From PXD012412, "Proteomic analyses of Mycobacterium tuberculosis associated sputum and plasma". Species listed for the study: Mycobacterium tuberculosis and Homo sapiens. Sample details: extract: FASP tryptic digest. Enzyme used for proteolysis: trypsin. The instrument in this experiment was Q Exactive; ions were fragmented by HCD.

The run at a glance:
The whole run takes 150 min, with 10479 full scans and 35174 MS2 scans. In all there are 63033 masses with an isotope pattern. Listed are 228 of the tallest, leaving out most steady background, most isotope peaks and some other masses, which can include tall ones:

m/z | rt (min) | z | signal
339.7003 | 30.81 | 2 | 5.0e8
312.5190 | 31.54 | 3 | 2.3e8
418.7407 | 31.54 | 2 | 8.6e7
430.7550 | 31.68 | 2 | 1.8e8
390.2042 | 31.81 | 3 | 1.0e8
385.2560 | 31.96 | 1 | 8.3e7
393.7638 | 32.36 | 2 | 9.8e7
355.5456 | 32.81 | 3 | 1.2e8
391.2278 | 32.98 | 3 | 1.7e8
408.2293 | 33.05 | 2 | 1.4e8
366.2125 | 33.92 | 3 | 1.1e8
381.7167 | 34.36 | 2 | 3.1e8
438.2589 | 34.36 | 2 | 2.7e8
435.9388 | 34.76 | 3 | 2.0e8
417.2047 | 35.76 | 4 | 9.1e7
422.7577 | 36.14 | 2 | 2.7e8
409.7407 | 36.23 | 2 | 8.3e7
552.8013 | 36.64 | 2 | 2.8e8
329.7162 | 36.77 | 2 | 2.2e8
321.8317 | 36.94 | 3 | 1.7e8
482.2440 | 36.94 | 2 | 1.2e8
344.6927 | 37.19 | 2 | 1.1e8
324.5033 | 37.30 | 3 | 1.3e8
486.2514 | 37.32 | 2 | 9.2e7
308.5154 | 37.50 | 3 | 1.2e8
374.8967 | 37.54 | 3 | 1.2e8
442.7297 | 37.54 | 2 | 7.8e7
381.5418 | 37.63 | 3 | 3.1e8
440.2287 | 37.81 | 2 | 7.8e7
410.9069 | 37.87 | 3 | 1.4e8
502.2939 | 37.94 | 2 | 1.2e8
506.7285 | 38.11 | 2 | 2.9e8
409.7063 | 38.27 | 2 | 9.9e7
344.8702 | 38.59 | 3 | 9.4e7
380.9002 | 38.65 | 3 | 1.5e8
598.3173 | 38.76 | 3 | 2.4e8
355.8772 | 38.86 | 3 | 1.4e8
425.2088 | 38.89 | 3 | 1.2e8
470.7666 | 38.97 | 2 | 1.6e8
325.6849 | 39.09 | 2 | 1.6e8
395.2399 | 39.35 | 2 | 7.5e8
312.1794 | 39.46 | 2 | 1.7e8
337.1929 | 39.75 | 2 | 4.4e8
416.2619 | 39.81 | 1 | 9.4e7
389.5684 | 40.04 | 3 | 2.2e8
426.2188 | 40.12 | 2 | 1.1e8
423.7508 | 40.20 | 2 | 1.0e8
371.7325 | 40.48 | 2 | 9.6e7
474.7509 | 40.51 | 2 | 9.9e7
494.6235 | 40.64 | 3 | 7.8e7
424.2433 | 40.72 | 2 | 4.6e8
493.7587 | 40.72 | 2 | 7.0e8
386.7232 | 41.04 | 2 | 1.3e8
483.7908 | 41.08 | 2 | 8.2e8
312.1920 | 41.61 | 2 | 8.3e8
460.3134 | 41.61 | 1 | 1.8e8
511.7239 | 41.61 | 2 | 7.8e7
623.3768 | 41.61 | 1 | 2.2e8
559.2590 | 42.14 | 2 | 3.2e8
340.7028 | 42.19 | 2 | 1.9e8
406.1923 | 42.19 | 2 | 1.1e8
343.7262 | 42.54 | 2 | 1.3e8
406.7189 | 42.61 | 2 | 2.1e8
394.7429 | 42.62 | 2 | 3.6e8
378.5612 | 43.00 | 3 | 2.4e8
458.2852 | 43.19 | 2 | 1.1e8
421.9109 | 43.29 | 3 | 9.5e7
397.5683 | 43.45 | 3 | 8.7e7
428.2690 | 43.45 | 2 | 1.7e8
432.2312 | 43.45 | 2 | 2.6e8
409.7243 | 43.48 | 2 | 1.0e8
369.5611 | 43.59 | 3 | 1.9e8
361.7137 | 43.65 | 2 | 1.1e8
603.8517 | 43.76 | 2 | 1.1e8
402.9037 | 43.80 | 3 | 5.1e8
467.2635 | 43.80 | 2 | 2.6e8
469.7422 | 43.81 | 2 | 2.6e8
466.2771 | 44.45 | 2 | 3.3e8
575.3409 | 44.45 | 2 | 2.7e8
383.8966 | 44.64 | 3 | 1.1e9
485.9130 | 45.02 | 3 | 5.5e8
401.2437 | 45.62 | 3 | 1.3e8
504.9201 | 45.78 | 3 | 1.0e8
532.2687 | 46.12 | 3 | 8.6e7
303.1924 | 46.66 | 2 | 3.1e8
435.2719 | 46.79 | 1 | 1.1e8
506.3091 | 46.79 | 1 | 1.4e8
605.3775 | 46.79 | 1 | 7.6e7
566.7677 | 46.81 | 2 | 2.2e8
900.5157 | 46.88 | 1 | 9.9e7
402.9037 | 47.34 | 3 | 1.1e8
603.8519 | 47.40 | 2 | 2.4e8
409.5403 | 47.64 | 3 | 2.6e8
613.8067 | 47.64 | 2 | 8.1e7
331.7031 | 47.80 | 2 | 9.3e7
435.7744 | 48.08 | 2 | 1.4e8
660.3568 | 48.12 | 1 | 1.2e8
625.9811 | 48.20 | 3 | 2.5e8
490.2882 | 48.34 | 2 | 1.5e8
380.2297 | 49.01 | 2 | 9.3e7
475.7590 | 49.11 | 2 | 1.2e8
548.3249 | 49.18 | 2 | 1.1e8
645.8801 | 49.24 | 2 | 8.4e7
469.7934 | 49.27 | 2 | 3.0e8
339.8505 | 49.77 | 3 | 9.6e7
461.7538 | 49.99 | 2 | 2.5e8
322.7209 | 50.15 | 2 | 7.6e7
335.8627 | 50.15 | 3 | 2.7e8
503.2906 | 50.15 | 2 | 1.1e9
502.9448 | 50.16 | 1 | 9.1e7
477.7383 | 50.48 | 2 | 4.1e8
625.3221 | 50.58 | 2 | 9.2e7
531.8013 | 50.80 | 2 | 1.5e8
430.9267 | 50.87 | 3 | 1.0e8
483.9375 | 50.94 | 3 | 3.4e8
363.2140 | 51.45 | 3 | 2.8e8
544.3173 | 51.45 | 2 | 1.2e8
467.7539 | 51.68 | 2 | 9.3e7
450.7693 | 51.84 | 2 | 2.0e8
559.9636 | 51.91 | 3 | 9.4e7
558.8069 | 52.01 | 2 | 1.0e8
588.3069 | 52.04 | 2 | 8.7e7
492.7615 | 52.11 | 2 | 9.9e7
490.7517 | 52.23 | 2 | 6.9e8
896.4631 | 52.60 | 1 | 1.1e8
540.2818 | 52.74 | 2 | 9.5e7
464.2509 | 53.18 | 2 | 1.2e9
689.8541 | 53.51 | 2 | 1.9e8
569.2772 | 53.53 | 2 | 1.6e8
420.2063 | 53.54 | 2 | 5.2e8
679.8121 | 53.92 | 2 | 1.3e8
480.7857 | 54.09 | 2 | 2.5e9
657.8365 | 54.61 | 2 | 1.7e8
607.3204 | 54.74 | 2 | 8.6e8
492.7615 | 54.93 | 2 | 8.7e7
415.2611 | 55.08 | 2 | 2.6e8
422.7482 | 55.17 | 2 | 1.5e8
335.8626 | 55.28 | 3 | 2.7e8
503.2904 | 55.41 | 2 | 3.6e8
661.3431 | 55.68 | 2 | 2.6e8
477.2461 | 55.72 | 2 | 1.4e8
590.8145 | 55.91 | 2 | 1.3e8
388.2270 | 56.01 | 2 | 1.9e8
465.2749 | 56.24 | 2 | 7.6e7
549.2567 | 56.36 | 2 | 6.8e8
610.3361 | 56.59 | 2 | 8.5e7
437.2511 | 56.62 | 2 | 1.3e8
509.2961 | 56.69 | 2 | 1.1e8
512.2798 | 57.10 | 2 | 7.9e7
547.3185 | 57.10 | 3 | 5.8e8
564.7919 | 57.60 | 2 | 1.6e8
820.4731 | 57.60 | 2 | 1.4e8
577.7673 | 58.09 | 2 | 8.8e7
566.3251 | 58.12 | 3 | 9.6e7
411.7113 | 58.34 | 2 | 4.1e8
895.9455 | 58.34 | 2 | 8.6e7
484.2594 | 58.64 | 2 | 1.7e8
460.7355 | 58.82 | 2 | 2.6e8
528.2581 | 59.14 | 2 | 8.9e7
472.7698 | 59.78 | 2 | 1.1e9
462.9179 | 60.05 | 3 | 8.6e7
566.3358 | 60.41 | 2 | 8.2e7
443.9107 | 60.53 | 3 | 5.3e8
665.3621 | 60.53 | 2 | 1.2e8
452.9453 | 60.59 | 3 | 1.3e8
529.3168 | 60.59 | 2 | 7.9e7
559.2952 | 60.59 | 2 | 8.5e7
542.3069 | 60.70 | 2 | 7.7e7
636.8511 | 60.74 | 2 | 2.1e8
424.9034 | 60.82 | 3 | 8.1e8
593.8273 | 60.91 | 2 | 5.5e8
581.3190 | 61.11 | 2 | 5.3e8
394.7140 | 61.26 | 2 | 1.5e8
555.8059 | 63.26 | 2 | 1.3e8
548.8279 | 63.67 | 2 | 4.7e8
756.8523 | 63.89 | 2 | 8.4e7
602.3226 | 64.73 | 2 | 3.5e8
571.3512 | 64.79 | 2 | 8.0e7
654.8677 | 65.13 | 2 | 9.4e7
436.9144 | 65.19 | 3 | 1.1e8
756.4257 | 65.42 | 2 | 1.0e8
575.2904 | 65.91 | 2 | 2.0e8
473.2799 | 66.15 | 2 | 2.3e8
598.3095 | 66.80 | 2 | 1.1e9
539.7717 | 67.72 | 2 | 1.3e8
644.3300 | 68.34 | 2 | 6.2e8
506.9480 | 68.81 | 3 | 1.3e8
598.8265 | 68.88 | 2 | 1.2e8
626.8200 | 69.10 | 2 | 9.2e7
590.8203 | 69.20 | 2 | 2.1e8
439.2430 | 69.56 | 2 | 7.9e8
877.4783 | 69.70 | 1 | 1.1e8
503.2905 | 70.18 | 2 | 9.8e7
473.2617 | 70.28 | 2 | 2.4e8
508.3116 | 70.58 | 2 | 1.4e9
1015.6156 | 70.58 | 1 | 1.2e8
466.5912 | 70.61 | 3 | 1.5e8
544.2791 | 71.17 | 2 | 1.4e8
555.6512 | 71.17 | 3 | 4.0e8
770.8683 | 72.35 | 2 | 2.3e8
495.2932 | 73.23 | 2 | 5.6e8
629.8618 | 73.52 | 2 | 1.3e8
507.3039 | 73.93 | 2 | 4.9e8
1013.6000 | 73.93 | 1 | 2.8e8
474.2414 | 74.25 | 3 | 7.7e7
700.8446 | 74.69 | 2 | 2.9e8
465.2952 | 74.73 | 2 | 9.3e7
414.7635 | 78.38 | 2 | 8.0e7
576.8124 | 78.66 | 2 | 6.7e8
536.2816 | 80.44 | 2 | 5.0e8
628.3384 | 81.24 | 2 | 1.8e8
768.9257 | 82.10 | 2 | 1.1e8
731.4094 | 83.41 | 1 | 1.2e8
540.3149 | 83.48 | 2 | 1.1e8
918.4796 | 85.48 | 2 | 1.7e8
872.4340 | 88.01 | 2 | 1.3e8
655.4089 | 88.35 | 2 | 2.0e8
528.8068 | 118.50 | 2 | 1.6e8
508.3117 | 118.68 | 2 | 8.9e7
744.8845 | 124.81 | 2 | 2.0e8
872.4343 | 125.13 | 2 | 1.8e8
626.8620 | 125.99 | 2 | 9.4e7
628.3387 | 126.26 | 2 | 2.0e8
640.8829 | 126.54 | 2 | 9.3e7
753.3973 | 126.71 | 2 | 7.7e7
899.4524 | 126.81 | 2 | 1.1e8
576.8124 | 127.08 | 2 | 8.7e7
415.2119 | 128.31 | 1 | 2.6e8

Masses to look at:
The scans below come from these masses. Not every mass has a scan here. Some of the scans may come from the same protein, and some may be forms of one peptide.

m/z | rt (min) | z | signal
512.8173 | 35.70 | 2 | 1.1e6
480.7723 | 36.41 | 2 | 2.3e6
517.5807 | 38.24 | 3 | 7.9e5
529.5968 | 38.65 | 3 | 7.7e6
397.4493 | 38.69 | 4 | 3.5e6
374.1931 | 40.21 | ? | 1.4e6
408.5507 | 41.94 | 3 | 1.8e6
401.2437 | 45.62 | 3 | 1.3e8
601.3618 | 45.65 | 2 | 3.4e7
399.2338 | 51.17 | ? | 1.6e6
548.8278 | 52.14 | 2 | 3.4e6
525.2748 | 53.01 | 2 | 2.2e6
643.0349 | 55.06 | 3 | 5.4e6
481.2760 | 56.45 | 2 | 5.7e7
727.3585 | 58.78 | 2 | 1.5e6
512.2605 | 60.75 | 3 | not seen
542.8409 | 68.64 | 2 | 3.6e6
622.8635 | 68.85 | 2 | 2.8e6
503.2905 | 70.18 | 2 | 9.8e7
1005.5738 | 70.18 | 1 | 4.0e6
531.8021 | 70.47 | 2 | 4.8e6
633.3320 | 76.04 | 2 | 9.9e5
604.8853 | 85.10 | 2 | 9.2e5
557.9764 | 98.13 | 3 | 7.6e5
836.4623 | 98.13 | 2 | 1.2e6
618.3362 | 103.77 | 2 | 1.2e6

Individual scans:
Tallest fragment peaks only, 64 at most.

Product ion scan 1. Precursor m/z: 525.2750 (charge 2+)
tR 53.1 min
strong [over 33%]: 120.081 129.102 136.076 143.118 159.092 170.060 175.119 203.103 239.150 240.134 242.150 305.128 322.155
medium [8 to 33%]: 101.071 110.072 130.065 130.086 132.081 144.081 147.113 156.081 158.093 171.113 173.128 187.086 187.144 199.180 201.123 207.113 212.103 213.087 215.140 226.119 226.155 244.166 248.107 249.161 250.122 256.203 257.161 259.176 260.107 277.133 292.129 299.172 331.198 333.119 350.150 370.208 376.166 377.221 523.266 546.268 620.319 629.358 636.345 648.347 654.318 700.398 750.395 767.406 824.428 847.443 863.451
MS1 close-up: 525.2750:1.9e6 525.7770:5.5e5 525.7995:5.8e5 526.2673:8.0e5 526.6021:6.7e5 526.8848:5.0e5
Top candidate: WYAGLQKPS
Confidence in the match: 70%
Source protein: Translocator protein (TSPO, P30536), if the peptide is right
Matched peaks: immonium Q 101.071 | immonium Y 136.076 | immonium W 159.092 | y2 203.103 | int AGL 242.150 | int YAG 292.129 | int GLQ 299.172 | a2 322.155 | y3 331.198 | b2 350.150 | int AGLQ 370.208 | y6 629.358 | y7 700.398 | b7 847.443 | y8 863.451

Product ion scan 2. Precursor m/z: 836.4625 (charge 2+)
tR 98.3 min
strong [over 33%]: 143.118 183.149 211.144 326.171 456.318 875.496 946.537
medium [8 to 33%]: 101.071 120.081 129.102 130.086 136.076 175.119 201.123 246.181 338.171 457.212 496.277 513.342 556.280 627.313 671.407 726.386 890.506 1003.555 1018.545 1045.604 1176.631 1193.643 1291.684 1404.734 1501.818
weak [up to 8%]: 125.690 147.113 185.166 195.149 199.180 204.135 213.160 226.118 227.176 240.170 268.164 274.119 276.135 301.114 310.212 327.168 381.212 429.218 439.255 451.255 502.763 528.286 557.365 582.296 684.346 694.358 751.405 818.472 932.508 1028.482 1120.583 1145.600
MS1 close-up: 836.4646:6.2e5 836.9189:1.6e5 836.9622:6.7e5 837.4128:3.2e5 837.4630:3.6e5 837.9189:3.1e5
Top candidate: [Carbamidomethyl]-IPLDMVAGFNTPLVK
Confidence in the match: 85%
Source protein: BPI fold-containing family B member 1 (BPIFB1, Q8TDL5)
Matched peaks: immonium F 120.081 | y1-H2O 129.102 | y1-NH3 130.086 | a1 143.118 | y1 147.113 | int PL-CO 183.149 | int LV-CO 185.166 | int PL 211.144 | int LV 213.160 | a2 240.170 | y2 246.181 | b2 268.164 | int AGF 276.135 | int PLV 310.212 | int PLD 326.171 | y4 456.318 | int PLDM 457.212 | b4 496.277 | int PLDMV 556.280 | y5 557.365 | b5 627.313 | y6 671.407 | y13-NH3(2+) 694.358 | b6 726.386 | y14(2+) 751.405 | y7 818.472 | y8 875.496 | y9 946.537 | y10 1045.604 | y11 1176.631 | y12 1291.684 | y13 1404.734 | y14 1501.818

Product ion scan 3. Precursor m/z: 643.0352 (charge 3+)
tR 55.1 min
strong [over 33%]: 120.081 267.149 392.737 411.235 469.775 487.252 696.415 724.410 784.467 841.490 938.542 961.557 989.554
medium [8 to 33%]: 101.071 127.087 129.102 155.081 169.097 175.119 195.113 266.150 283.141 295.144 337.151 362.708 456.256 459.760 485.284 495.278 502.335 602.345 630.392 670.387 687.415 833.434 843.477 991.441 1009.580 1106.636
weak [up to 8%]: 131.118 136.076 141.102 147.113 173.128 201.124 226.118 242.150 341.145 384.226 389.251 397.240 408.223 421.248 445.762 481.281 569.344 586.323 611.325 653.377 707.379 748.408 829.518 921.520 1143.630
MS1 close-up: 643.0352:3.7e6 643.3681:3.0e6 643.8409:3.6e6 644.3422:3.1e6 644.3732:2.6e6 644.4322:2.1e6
Top candidate: LQSRPAAPPAPGPGQLTLR
Confidence in the match: 99%
Source protein: Synaptic vesicle membrane protein VAT-1 homolog (VAT1, Q99536)
Matched peaks: immonium Q 101.071 | int PG-CO 127.087 | int PA-CO 141.102 | int PG 155.081 | int PA 169.097 | y1 175.119 | int PP 195.113 | int APG 226.118 | b2 242.150 | int APP 266.150 | int PGQ 283.141 | b7(2+) 362.708 | y7-NH3(2+) 384.226 | y3 389.251 | y7(2+) 392.737 | b8(2+) 411.235 | y8(2+) 421.248 | b9(2+) 459.760 | y9(2+) 469.775 | b4 485.284 | b10(2+) 495.278 | y4 502.335 | y12(2+) 602.345 | y5 630.392 | b6 653.377 | y6-NH3 670.387 | y6 687.415 | a7 696.415 | b7-NH3 707.379 | b7 724.410 | y7 784.467 | y8 841.490 | y17(2+) 843.477 | y9-NH3 921.520 | y9 938.542 | a10 961.557 | b10 989.554 | y10 1009.580 | y11 1106.636 | b12 1143.630

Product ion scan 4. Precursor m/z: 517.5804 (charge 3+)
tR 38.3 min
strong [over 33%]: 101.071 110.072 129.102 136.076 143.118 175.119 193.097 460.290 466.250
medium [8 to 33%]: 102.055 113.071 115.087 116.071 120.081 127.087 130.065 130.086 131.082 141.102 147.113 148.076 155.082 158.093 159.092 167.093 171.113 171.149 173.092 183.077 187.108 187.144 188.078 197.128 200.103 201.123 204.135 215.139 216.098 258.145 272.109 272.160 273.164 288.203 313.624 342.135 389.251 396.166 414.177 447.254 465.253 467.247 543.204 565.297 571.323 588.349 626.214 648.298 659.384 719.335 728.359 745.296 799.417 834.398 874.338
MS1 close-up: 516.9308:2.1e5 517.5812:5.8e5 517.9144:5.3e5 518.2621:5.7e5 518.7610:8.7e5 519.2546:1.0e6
Top candidate: EFHM[Oxidation]TTEAQATIR
Confidence in the match: 99%
Source protein: BPI fold-containing family B member 1 (BPIFB1, Q8TDL5)
Matched peaks: immonium Q 101.071 | a1 102.055 | immonium H 110.072 | immonium F 120.081 | y1-NH3 158.093 | y1 175.119 | y2 288.203 | y3 389.251 | b3-H2O 396.166 | b3 414.177 | y4 460.290 | b4-H2O 543.204 | y5-NH3 571.323 | y5 588.349 | y6 659.384 | b6-H2O 745.296 | b7-H2O 874.338

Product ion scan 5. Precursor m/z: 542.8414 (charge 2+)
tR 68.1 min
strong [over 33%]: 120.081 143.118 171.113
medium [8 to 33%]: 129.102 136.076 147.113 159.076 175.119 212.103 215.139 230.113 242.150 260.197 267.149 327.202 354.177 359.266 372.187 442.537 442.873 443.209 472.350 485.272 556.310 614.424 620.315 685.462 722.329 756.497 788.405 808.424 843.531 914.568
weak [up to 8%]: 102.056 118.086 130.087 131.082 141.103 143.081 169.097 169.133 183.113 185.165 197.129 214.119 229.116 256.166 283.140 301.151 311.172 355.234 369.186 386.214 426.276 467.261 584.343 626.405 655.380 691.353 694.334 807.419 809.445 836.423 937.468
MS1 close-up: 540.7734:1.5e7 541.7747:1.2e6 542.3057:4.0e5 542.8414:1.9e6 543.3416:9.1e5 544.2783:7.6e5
Top candidate: AVASAAAALVLK
Confidence in the match: 99%
Source protein: Talin-1 (TLN1, Q9Y490)
Matched peaks: y1-H2O 129.102 | y1-NH3 130.087 | a2 143.118 | y1 147.113 | b2 171.113 | int ASA-H2O 212.103 | int AAA 214.119 | int ASA 230.113 | b3 242.150 | int AAL 256.166 | y2 260.197 | int ASAA 301.151 | b4-H2O 311.172 | int AAAL 327.202 | int AALV 355.234 | y3 359.266 | y4 472.350 | y6 614.424 | y7 685.462 | y8 756.497 | y9 843.531 | y10 914.568

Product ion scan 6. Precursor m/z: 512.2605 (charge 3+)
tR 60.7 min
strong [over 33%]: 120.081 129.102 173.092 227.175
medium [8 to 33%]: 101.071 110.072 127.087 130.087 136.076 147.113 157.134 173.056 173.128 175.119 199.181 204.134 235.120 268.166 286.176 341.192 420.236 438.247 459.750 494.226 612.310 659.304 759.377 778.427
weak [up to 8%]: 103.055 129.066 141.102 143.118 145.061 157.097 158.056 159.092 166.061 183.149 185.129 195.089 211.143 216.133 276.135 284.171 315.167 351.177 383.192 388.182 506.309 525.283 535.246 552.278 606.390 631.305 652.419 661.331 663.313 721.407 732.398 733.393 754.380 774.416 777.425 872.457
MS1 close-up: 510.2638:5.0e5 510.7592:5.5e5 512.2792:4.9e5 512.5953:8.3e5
Top candidate: [Carbamyl]-SKEFQLFSSPHGK
Confidence in the match: 85%
Source protein: Serotransferrin (TF, P02787)
Matched peaks: immonium Q 101.071 | immonium H 110.072 | immonium F 120.081 | y1-H2O 129.102 | y1-NH3 130.087 | y1 147.113 | y2 204.134 | y3 341.192 | b3 388.182 | y4-H2O 420.236 | y4 438.247 | y5 525.283 | b4 535.246 | y6 612.310 | b5 663.313 | y7 759.377 | y8 872.457

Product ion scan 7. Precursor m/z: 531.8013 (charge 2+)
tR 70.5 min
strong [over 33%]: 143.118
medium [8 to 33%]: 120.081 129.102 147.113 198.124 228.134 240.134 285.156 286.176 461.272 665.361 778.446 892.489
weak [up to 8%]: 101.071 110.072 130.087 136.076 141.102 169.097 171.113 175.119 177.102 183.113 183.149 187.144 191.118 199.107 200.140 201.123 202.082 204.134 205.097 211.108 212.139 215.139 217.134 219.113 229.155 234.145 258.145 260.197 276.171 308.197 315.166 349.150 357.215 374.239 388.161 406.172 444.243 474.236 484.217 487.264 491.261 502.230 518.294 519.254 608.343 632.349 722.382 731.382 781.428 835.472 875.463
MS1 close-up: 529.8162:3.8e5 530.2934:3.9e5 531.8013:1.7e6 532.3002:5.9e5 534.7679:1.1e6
Top candidate: [Carbamidomethyl]-INLGFSNLK
Confidence in the match: 90%
Source protein: Scavenger receptor cysteine-rich domain-containing protein DMBT1 (DMBT1, Q9UGM3)
Matched peaks: immonium F 120.081 | y1-H2O 129.102 | y1-NH3 130.087 | a1 143.118 | y1 147.113 | b1 171.113 | int GF-CO 177.102 | int NL-CO 200.140 | int SN 202.082 | int GF 205.097 | int NL 228.134 | y2 260.197 | b2 285.156 | int SNL 315.166 | int FSN 349.150 | y3-NH3 357.215 | y3 374.239 | int GFSN 406.172 | y4-NH3 444.243 | y4 461.272 | y5 608.343 | y6 665.361 | y7 778.446 | y8-NH3 875.463 | y8 892.489

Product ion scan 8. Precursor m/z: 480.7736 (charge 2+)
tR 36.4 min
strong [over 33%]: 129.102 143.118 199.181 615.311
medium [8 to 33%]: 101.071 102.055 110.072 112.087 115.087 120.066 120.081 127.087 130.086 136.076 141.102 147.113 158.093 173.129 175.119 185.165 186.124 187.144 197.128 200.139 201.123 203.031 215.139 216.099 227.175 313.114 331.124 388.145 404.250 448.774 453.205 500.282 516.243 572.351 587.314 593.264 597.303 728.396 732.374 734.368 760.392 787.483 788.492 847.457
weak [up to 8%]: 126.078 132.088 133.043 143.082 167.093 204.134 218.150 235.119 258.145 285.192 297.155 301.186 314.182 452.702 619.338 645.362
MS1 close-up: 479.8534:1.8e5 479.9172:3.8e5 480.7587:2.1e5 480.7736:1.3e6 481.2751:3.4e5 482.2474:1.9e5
Top candidate: LLDSQGKVT
Confidence in the match: 80%
Source protein: BPI fold-containing family B member 1 (BPIFB1, Q8TDL5), if the peptide is right
Matched peaks: immonium Q 101.071 | y1-H2O 102.055 | y1 120.066 | a2 199.181 | y2-H2O 201.123 | b2 227.175 | y5-NH3(2+) 258.145 | int GKV 285.192 | int DSQ-H2O 313.114 | int QGK 314.182 | int DSQ 331.124 | int DSQG 388.145 | y4 404.250 | y6 619.338 | y7 734.368 | y8 847.457

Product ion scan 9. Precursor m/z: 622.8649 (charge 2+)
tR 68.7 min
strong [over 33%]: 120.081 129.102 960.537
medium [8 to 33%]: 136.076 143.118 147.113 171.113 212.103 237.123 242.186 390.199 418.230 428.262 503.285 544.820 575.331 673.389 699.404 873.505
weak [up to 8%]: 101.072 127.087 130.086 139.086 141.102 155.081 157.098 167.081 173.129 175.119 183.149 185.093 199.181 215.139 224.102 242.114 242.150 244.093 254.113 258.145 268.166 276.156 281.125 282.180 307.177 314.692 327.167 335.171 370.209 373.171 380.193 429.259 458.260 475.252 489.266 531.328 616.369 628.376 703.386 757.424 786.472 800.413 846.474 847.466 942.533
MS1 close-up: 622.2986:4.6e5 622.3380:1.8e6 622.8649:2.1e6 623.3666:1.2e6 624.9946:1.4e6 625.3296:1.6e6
Top candidate: [Carbamyl]-LKSSIGLINEK
Confidence in the match: 85%
Source protein: BPI fold-containing family B member 1 (BPIFB1, Q8TDL5)
Matched peaks: a1 129.102 | y1-NH3 130.086 | int IG-CO 143.118 | y1 147.113 | b1 157.098 | int IG 171.113 | int NE 244.093 | y2-H2O 258.145 | b2-NH3 268.166 | y2 276.156 | y3-NH3 373.171 | y3 390.199 | y4 503.285 | y10(2+) 544.820 | y5 616.369 | y6 673.389 | y7 786.472 | y8 873.505 | y9-H2O 942.533 | y9 960.537

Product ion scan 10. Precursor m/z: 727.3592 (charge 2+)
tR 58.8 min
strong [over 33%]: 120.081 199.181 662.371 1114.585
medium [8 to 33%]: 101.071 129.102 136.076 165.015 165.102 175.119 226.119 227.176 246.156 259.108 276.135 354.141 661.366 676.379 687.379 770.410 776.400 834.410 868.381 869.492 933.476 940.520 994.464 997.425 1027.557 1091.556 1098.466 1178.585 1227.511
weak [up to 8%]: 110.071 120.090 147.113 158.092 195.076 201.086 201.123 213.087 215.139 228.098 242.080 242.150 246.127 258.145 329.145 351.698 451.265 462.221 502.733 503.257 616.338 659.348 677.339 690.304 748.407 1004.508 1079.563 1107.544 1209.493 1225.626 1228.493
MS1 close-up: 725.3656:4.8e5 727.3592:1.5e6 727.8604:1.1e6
Top candidate: FQSSAVM[Oxidation]ALQEAR
Confidence in the match: 99%
Source protein: Histone H3-7 (H3-7, Q5TEC6)
Matched peaks: immonium Q 101.071 | immonium F 120.081 | y1-NH3 158.092 | y1 175.119 | y2 246.156 | int SAV 258.145 | b2-NH3 259.108 | b2 276.135 | int QEA 329.145 | y4 503.257 | y5 616.338 | y6 687.379 | y7-CH4SO 770.410 | y7 834.410 | y8 933.476 | y9-CH4SO 940.520 | y9 1004.508 | y10-CH4SO 1027.557 | y10 1091.556 | y11-CH4SO 1114.585 | y11 1178.585

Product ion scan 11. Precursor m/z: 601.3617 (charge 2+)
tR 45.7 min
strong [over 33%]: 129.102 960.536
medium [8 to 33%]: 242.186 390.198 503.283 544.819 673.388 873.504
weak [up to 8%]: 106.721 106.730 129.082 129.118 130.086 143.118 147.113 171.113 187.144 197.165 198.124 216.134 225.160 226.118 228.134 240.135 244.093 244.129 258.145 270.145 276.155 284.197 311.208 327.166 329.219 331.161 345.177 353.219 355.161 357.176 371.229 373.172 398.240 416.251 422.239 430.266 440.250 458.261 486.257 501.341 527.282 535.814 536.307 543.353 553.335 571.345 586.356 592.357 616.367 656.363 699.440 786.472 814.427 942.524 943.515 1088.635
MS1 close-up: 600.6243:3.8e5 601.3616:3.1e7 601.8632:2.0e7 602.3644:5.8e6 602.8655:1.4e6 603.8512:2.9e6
Compared with scan 9, the neutral mass is about 43.01 Da lighter. The peaks in common include scan 9's y3, y4, y5, y6, y7, y8, y9 and y10(2+).
Top candidate: LKSSIGLINEK
Confidence in the match: 99%
Source protein: BPI fold-containing family B member 1 (BPIFB1, Q8TDL5)
Matched peaks: y1-H2O 129.102 | y1-NH3 130.086 | int IG-CO 143.118 | y1 147.113 | int IG 171.113 | int KS-H2O 198.124 | int KS 216.134 | b2-NH3 225.160 | int IN 228.134 | b2 242.186 | int NE 244.093 | y2-H2O 258.145 | y2 276.155 | int IGL 284.197 | b3-H2O 311.208 | b3 329.219 | int SSIG 345.177 | int INE 357.176 | int SIGL 371.229 | y3-NH3 373.172 | y3 390.198 | b4-H2O 398.240 | b4 416.251 | y4-NH3 486.257 | y4 503.283 | y10-H2O(2+) 535.814 | y10-NH3(2+) 536.307 | y10(2+) 544.819 | b6 586.356 | p-H2O(2+) 592.357 | y5 616.367 | y6-NH3 656.363 | y6 673.388 | b7 699.440 | y7 786.472 | y8 873.504 | y9-H2O 942.524 | y9-NH3 943.515 | y9 960.536 | y10 1088.635

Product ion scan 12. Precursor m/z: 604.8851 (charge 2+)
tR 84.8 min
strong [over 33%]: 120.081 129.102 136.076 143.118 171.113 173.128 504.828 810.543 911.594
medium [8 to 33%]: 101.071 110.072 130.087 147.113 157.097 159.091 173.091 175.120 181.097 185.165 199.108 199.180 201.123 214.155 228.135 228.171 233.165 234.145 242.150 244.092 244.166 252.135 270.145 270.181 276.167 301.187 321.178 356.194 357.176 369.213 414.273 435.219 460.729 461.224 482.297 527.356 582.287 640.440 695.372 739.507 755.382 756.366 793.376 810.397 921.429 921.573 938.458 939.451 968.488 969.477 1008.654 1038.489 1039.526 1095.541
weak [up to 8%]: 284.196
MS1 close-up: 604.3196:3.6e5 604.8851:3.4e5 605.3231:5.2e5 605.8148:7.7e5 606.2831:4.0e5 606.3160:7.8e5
Top candidate: LSPTAVLILGPK
Confidence in the match: 99%
Source protein: BPI fold-containing family B member 1 (BPIFB1, Q8TDL5)
Matched peaks: y1-H2O 129.102 | y1-NH3 130.087 | y1 147.113 | a2 173.128 | b2 201.123 | y2 244.166 | int PTA-H2O 252.135 | int PTA 270.145 | a3 270.181 | int AVL 284.196 | y3 301.187 | int SPTA 357.176 | int PTAV 369.213 | y4 414.273 | int PTAVL 482.297 | y10(2+) 504.828 | y5 527.356 | y6 640.440 | y7 739.507 | y8 810.543 | y9 911.594 | y10 1008.654

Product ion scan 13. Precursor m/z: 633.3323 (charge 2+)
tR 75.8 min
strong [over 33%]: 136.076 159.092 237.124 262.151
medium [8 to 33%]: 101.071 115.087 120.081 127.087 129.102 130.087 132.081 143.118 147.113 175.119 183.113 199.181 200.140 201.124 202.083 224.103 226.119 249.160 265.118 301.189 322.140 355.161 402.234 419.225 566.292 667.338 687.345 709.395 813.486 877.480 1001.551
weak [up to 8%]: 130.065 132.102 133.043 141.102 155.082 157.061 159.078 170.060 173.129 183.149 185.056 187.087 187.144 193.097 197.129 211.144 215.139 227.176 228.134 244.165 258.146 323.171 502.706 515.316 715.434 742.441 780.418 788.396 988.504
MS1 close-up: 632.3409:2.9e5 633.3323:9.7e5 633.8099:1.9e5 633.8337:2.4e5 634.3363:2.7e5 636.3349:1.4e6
Top candidate: TYGMANLLTGPK
Confidence in the match: 99%
Source protein: Synaptic vesicle membrane protein VAT-1 homolog (VAT1, Q99536)
Matched peaks: y1-H2O 129.102 | y1-NH3 130.087 | immonium Y 136.076 | y1 147.113 | a2 237.124 | y2 244.165 | b2 265.118 | y3 301.189 | b3 322.140 | y4 402.234 | y5 515.316 | y7 742.441 | y8 813.486 | y10 1001.551

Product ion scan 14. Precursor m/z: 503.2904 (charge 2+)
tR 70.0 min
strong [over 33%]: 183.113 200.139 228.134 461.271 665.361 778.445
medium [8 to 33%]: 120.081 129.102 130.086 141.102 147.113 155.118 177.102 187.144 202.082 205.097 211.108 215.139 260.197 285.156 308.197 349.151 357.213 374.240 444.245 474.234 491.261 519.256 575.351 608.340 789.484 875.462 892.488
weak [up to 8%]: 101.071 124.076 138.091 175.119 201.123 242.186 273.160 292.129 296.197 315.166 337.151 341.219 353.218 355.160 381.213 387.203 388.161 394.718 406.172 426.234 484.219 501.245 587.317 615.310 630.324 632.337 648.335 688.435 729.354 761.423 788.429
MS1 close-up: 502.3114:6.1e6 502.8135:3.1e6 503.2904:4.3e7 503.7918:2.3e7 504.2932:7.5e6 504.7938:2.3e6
Relative to scan 7, the neutral mass is about 57.02 Da lighter. The peaks in common include scan 7's y1, y2, y3, y4, y5, y6, y7 and y8. Shifted by that mass: scan 7's b2 to 228.134.
Top candidate: INLGFSNLK
Confidence in the match: 99%
Source protein: Scavenger receptor cysteine-rich domain-containing protein DMBT1 (DMBT1, Q9UGM3)
Matched peaks: immonium F 120.081 | y1-H2O 129.102 | y1-NH3 130.086 | y1 147.113 | int GF-CO 177.102 | a2 200.139 | int SN 202.082 | int GF 205.097 | b2-NH3 211.108 | b2 228.134 | y2-H2O 242.186 | y2 260.197 | int NLG 285.156 | int GFS 292.129 | int SNL 315.166 | b3 341.219 | int FSN 349.151 | y3-NH3 357.213 | y3 374.240 | b4-NH3 381.213 | int GFSN 406.172 | y4-NH3 444.245 | y4 461.271 | y5 608.340 | b6-NH3 615.310 | b6 632.337 | y6-NH3 648.335 | y6 665.361 | b7-NH3 729.354 | y7-NH3 761.423 | y7 778.445 | y8-NH3 875.462 | y8 892.488

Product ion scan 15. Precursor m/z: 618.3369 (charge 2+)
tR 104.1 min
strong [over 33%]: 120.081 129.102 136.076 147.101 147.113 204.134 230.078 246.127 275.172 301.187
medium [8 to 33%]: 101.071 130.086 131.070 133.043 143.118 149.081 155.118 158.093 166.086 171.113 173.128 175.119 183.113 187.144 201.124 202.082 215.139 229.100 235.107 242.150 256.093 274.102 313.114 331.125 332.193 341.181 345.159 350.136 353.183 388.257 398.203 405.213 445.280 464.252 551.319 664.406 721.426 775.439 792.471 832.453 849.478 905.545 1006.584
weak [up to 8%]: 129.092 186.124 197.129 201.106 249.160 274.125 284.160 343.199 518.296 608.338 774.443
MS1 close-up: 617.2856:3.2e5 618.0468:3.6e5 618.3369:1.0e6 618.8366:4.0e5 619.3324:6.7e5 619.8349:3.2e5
Top candidate: [Carbamidomethyl]-GDTIQLYLGAK
Confidence in the match: 45%
Alternative assignments: GD[Carbamidomethyl]TIQLYLGAK (prob. 25%)
The site of the modification is ambiguous.
Source protein: BPI fold-containing family B member 1 (BPIFB1, Q8TDL5), if the peptide is right
Matched peaks, taking the likeliest candidate: immonium Q 101.071 | y1-H2O 129.102 | y1-NH3 130.086 | immonium Y 136.076 | y1 147.113 | y2-NH3 201.124 | a2 202.082 | b2 230.078 | int LGA 242.150 | y3 275.172 | b3-H2O 313.114 | b3 331.125 | int TIQ 343.199 | y4 388.257 | int QLY 405.213 | int IQLY 518.296 | y5 551.319 | y6 664.406 | y7-NH3 775.439 | y8 905.545 | y9 1006.584

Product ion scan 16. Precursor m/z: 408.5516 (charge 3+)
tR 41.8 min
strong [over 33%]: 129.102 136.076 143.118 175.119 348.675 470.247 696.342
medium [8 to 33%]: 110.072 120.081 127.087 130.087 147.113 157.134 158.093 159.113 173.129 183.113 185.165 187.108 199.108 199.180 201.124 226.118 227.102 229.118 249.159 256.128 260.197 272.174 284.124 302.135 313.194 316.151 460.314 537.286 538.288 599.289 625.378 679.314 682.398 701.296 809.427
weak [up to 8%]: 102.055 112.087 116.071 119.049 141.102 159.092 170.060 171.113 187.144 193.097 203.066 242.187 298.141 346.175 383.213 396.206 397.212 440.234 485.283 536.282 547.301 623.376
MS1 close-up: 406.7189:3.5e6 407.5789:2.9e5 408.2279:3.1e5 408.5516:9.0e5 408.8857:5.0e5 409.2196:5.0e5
Top candidate: LDSVLPESAHR
Confidence in the match: 99%
Source protein: BPI fold-containing family B member 1 (BPIFB1, Q8TDL5)
Matched peaks: immonium E 102.055 | immonium H 110.072 | immonium R-NH3 112.087 | y1-NH3 158.093 | y1 175.119 | a2 201.124 | b2 229.118 | int DSV-H2O 284.124 | b3-H2O 298.141 | int DSV 302.135 | b3 316.151 | y6(2+) 348.675 | y3 383.213 | b4-H2O 397.212 | y4 470.247 | y5 599.289 | y6-NH3 679.314 | y6 696.342 | y7 809.427

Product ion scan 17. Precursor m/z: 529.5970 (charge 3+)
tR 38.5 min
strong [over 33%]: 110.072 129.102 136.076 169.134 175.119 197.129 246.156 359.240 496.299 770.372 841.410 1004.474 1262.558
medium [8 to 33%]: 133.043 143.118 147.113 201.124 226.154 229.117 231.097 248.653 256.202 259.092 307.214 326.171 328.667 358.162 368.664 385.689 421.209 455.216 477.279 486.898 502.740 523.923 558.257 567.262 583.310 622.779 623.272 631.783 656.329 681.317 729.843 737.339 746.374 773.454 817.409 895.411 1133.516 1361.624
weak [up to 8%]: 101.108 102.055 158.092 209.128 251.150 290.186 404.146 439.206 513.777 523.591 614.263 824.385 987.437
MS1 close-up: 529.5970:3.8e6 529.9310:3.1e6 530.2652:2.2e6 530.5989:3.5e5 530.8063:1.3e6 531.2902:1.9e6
Top candidate: KPVEEYANC[Carbamidomethyl]HLAR
Confidence in the match: 99%
Source protein: Serotransferrin (TF, P02787)
Matched peaks: a1 101.108 | immonium E 102.055 | immonium H 110.072 | immonium C(cam) 133.043 | immonium Y 136.076 | y1-NH3 158.092 | int PV-CO 169.134 | y1 175.119 | int PV 197.129 | int VE-CO 201.124 | b2-NH3 209.128 | b2 226.154 | int VE 229.117 | int EE-CO 231.097 | y2 246.156 | y4(2+) 248.653 | int HL 251.150 | int EE 259.092 | b3-H2O 307.214 | int PVE 326.171 | y5(2+) 328.667 | int VEE 358.162 | y3 359.240 | y6(2+) 385.689 | y7(2+) 421.209 | int PVEE 455.216 | y12(3+) 486.898 | y4 496.299 | y8(2+) 502.740 | p-H2O(3+) 523.591 | p-NH3(3+) 523.923 | y9-H2O(2+) 558.257 | y9(2+) 567.262 | b5 583.310 | y10-H2O(2+) 622.779 | y10-NH3(2+) 623.272 | y10(2+) 631.783 | y5 656.329 | y11(2+) 681.317 | y12(2+) 729.843 | b6 746.374 | y6 770.372 | b7 817.409 | y7-NH3 824.385 | y7 841.410 | y8 1004.474 | y9 1133.516 | y10 1262.558 | y11 1361.624

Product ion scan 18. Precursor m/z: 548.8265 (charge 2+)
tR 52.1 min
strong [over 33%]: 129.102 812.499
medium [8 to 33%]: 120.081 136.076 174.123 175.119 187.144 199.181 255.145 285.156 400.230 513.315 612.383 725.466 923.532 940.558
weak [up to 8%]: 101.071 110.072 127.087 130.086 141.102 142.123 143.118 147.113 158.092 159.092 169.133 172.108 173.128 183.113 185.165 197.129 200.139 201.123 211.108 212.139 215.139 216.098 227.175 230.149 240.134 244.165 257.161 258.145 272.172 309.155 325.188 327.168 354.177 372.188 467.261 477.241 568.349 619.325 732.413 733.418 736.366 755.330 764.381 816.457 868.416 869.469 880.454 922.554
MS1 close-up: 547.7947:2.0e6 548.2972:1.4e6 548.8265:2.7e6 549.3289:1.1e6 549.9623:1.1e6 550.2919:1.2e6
Top candidate: GVQSLVLGAPR
Confidence in the match: 99%
Source protein: Integrin alpha-X (ITGAX, P20702)
Matched peaks: immonium Q 101.071 | a2 129.102 | y1-NH3 158.092 | int SL-CO 173.128 | y1 175.119 | int SL-H2O 183.113 | int SL 201.123 | int QS 216.098 | y2-NH3 255.145 | y5(2+) 257.161 | y2 272.172 | b3 285.156 | b4-H2O 354.177 | b4 372.188 | y4 400.230 | b5-H2O 467.261 | y5 513.315 | y6 612.383 | y7 725.466 | y8 812.499 | y9-NH3 923.532 | y9 940.558

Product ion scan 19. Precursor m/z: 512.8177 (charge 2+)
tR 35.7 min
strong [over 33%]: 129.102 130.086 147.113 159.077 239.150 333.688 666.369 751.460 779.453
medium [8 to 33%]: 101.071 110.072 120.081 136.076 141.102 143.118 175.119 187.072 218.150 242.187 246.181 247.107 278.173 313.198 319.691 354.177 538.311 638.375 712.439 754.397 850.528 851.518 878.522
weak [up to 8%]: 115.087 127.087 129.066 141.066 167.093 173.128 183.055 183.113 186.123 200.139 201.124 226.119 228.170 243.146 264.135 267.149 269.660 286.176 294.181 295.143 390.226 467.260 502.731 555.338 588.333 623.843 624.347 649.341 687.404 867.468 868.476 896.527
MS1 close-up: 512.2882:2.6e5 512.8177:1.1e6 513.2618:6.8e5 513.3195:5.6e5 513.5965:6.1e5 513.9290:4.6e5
Top candidate: [Carbamidomethyl]-VRPQQLVK
Confidence in the match: 55%
Source protein: Inter-alpha-trypsin inhibitor heavy chain H4 (ITIH4, Q14624), if the peptide is right
Matched peaks: immonium Q 101.071 | a1 129.102 | y1-NH3 130.086 | y1 147.113 | int PQ 226.119 | y2-H2O 228.170 | y2 246.181 | b4(2+) 269.660 | b2 313.198 | b5(2+) 333.688 | int PQQ 354.177 | b6(2+) 390.226 | int PQQL 467.260 | b4 538.311 | a5 638.375 | b5-NH3 649.341 | b5 666.369 | y6 712.439 | a6 751.460 | b6 779.453 | a7 850.528 | y7-NH3 851.518 | b7 878.522

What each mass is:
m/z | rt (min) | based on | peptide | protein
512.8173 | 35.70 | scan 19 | [Carbamidomethyl]-VRPQQLVK (uncertain) | ITIH4, if the peptide is right
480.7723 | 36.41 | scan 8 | LLDSQGKVT (uncertain) | BPIFB1, if the peptide is right
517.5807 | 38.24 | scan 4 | EFHM[Oxidation]TTEAQATIR | BPIFB1
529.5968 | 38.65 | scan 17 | KPVEEYANC[Carbamidomethyl]HLAR | TF
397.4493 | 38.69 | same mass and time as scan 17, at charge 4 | KPVEEYANC[Carbamidomethyl]HLAR | TF
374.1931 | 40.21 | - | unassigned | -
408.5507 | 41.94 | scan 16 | LDSVLPESAHR | BPIFB1
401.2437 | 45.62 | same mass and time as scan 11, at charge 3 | LKSSIGLINEK | BPIFB1
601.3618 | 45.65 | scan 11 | LKSSIGLINEK | BPIFB1
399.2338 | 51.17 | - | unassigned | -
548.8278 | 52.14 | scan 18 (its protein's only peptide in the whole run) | GVQSLVLGAPR | ITGAX (rests on one peptide)
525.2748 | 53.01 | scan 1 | WYAGLQKPS (uncertain) | TSPO, if the peptide is right
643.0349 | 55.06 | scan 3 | LQSRPAAPPAPGPGQLTLR | VAT1
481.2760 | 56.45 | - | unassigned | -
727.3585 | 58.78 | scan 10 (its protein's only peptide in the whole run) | FQSSAVM[Oxidation]ALQEAR | H3-7 (rests on one peptide)
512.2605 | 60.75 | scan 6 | [Carbamyl]-SKEFQLFSSPHGK | TF
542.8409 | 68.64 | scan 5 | AVASAAAALVLK | TLN1
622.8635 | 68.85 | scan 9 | [Carbamyl]-LKSSIGLINEK | BPIFB1
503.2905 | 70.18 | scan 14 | INLGFSNLK | DMBT1
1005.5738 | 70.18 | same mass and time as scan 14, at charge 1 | INLGFSNLK | DMBT1
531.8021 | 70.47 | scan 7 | [Carbamidomethyl]-INLGFSNLK | DMBT1
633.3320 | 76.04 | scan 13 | TYGMANLLTGPK | VAT1
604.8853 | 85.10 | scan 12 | LSPTAVLILGPK | BPIFB1
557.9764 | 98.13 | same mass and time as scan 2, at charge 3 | [Carbamidomethyl]-IPLDMVAGFNTPLVK | BPIFB1
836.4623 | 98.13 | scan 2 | [Carbamidomethyl]-IPLDMVAGFNTPLVK | BPIFB1
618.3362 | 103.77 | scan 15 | [Carbamidomethyl]-GDTIQLYLGAK (only a guess) | BPIFB1, if the peptide is right

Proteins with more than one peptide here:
- Scans 2, 4, 9, 11, 12 and 16: 5 peptides of BPI fold-containing family B member 1 (BPIFB1, Q8TDL5). These scans cover residues 23-34, 112-126, 130-142 and 306-327 of its 484 residues. Scans 8 and 15 may belong here too.
- Scans 3 and 13: 2 peptides of Synaptic vesicle membrane protein VAT-1 homolog (VAT1, Q99536). These scans cover residues 64-82 and 284-295 of its 393 residues.
- Scans 6 and 17: 2 peptides of Serotransferrin (TF, P02787). These scans cover residues 298-310 and 588-600 of its 698 residues.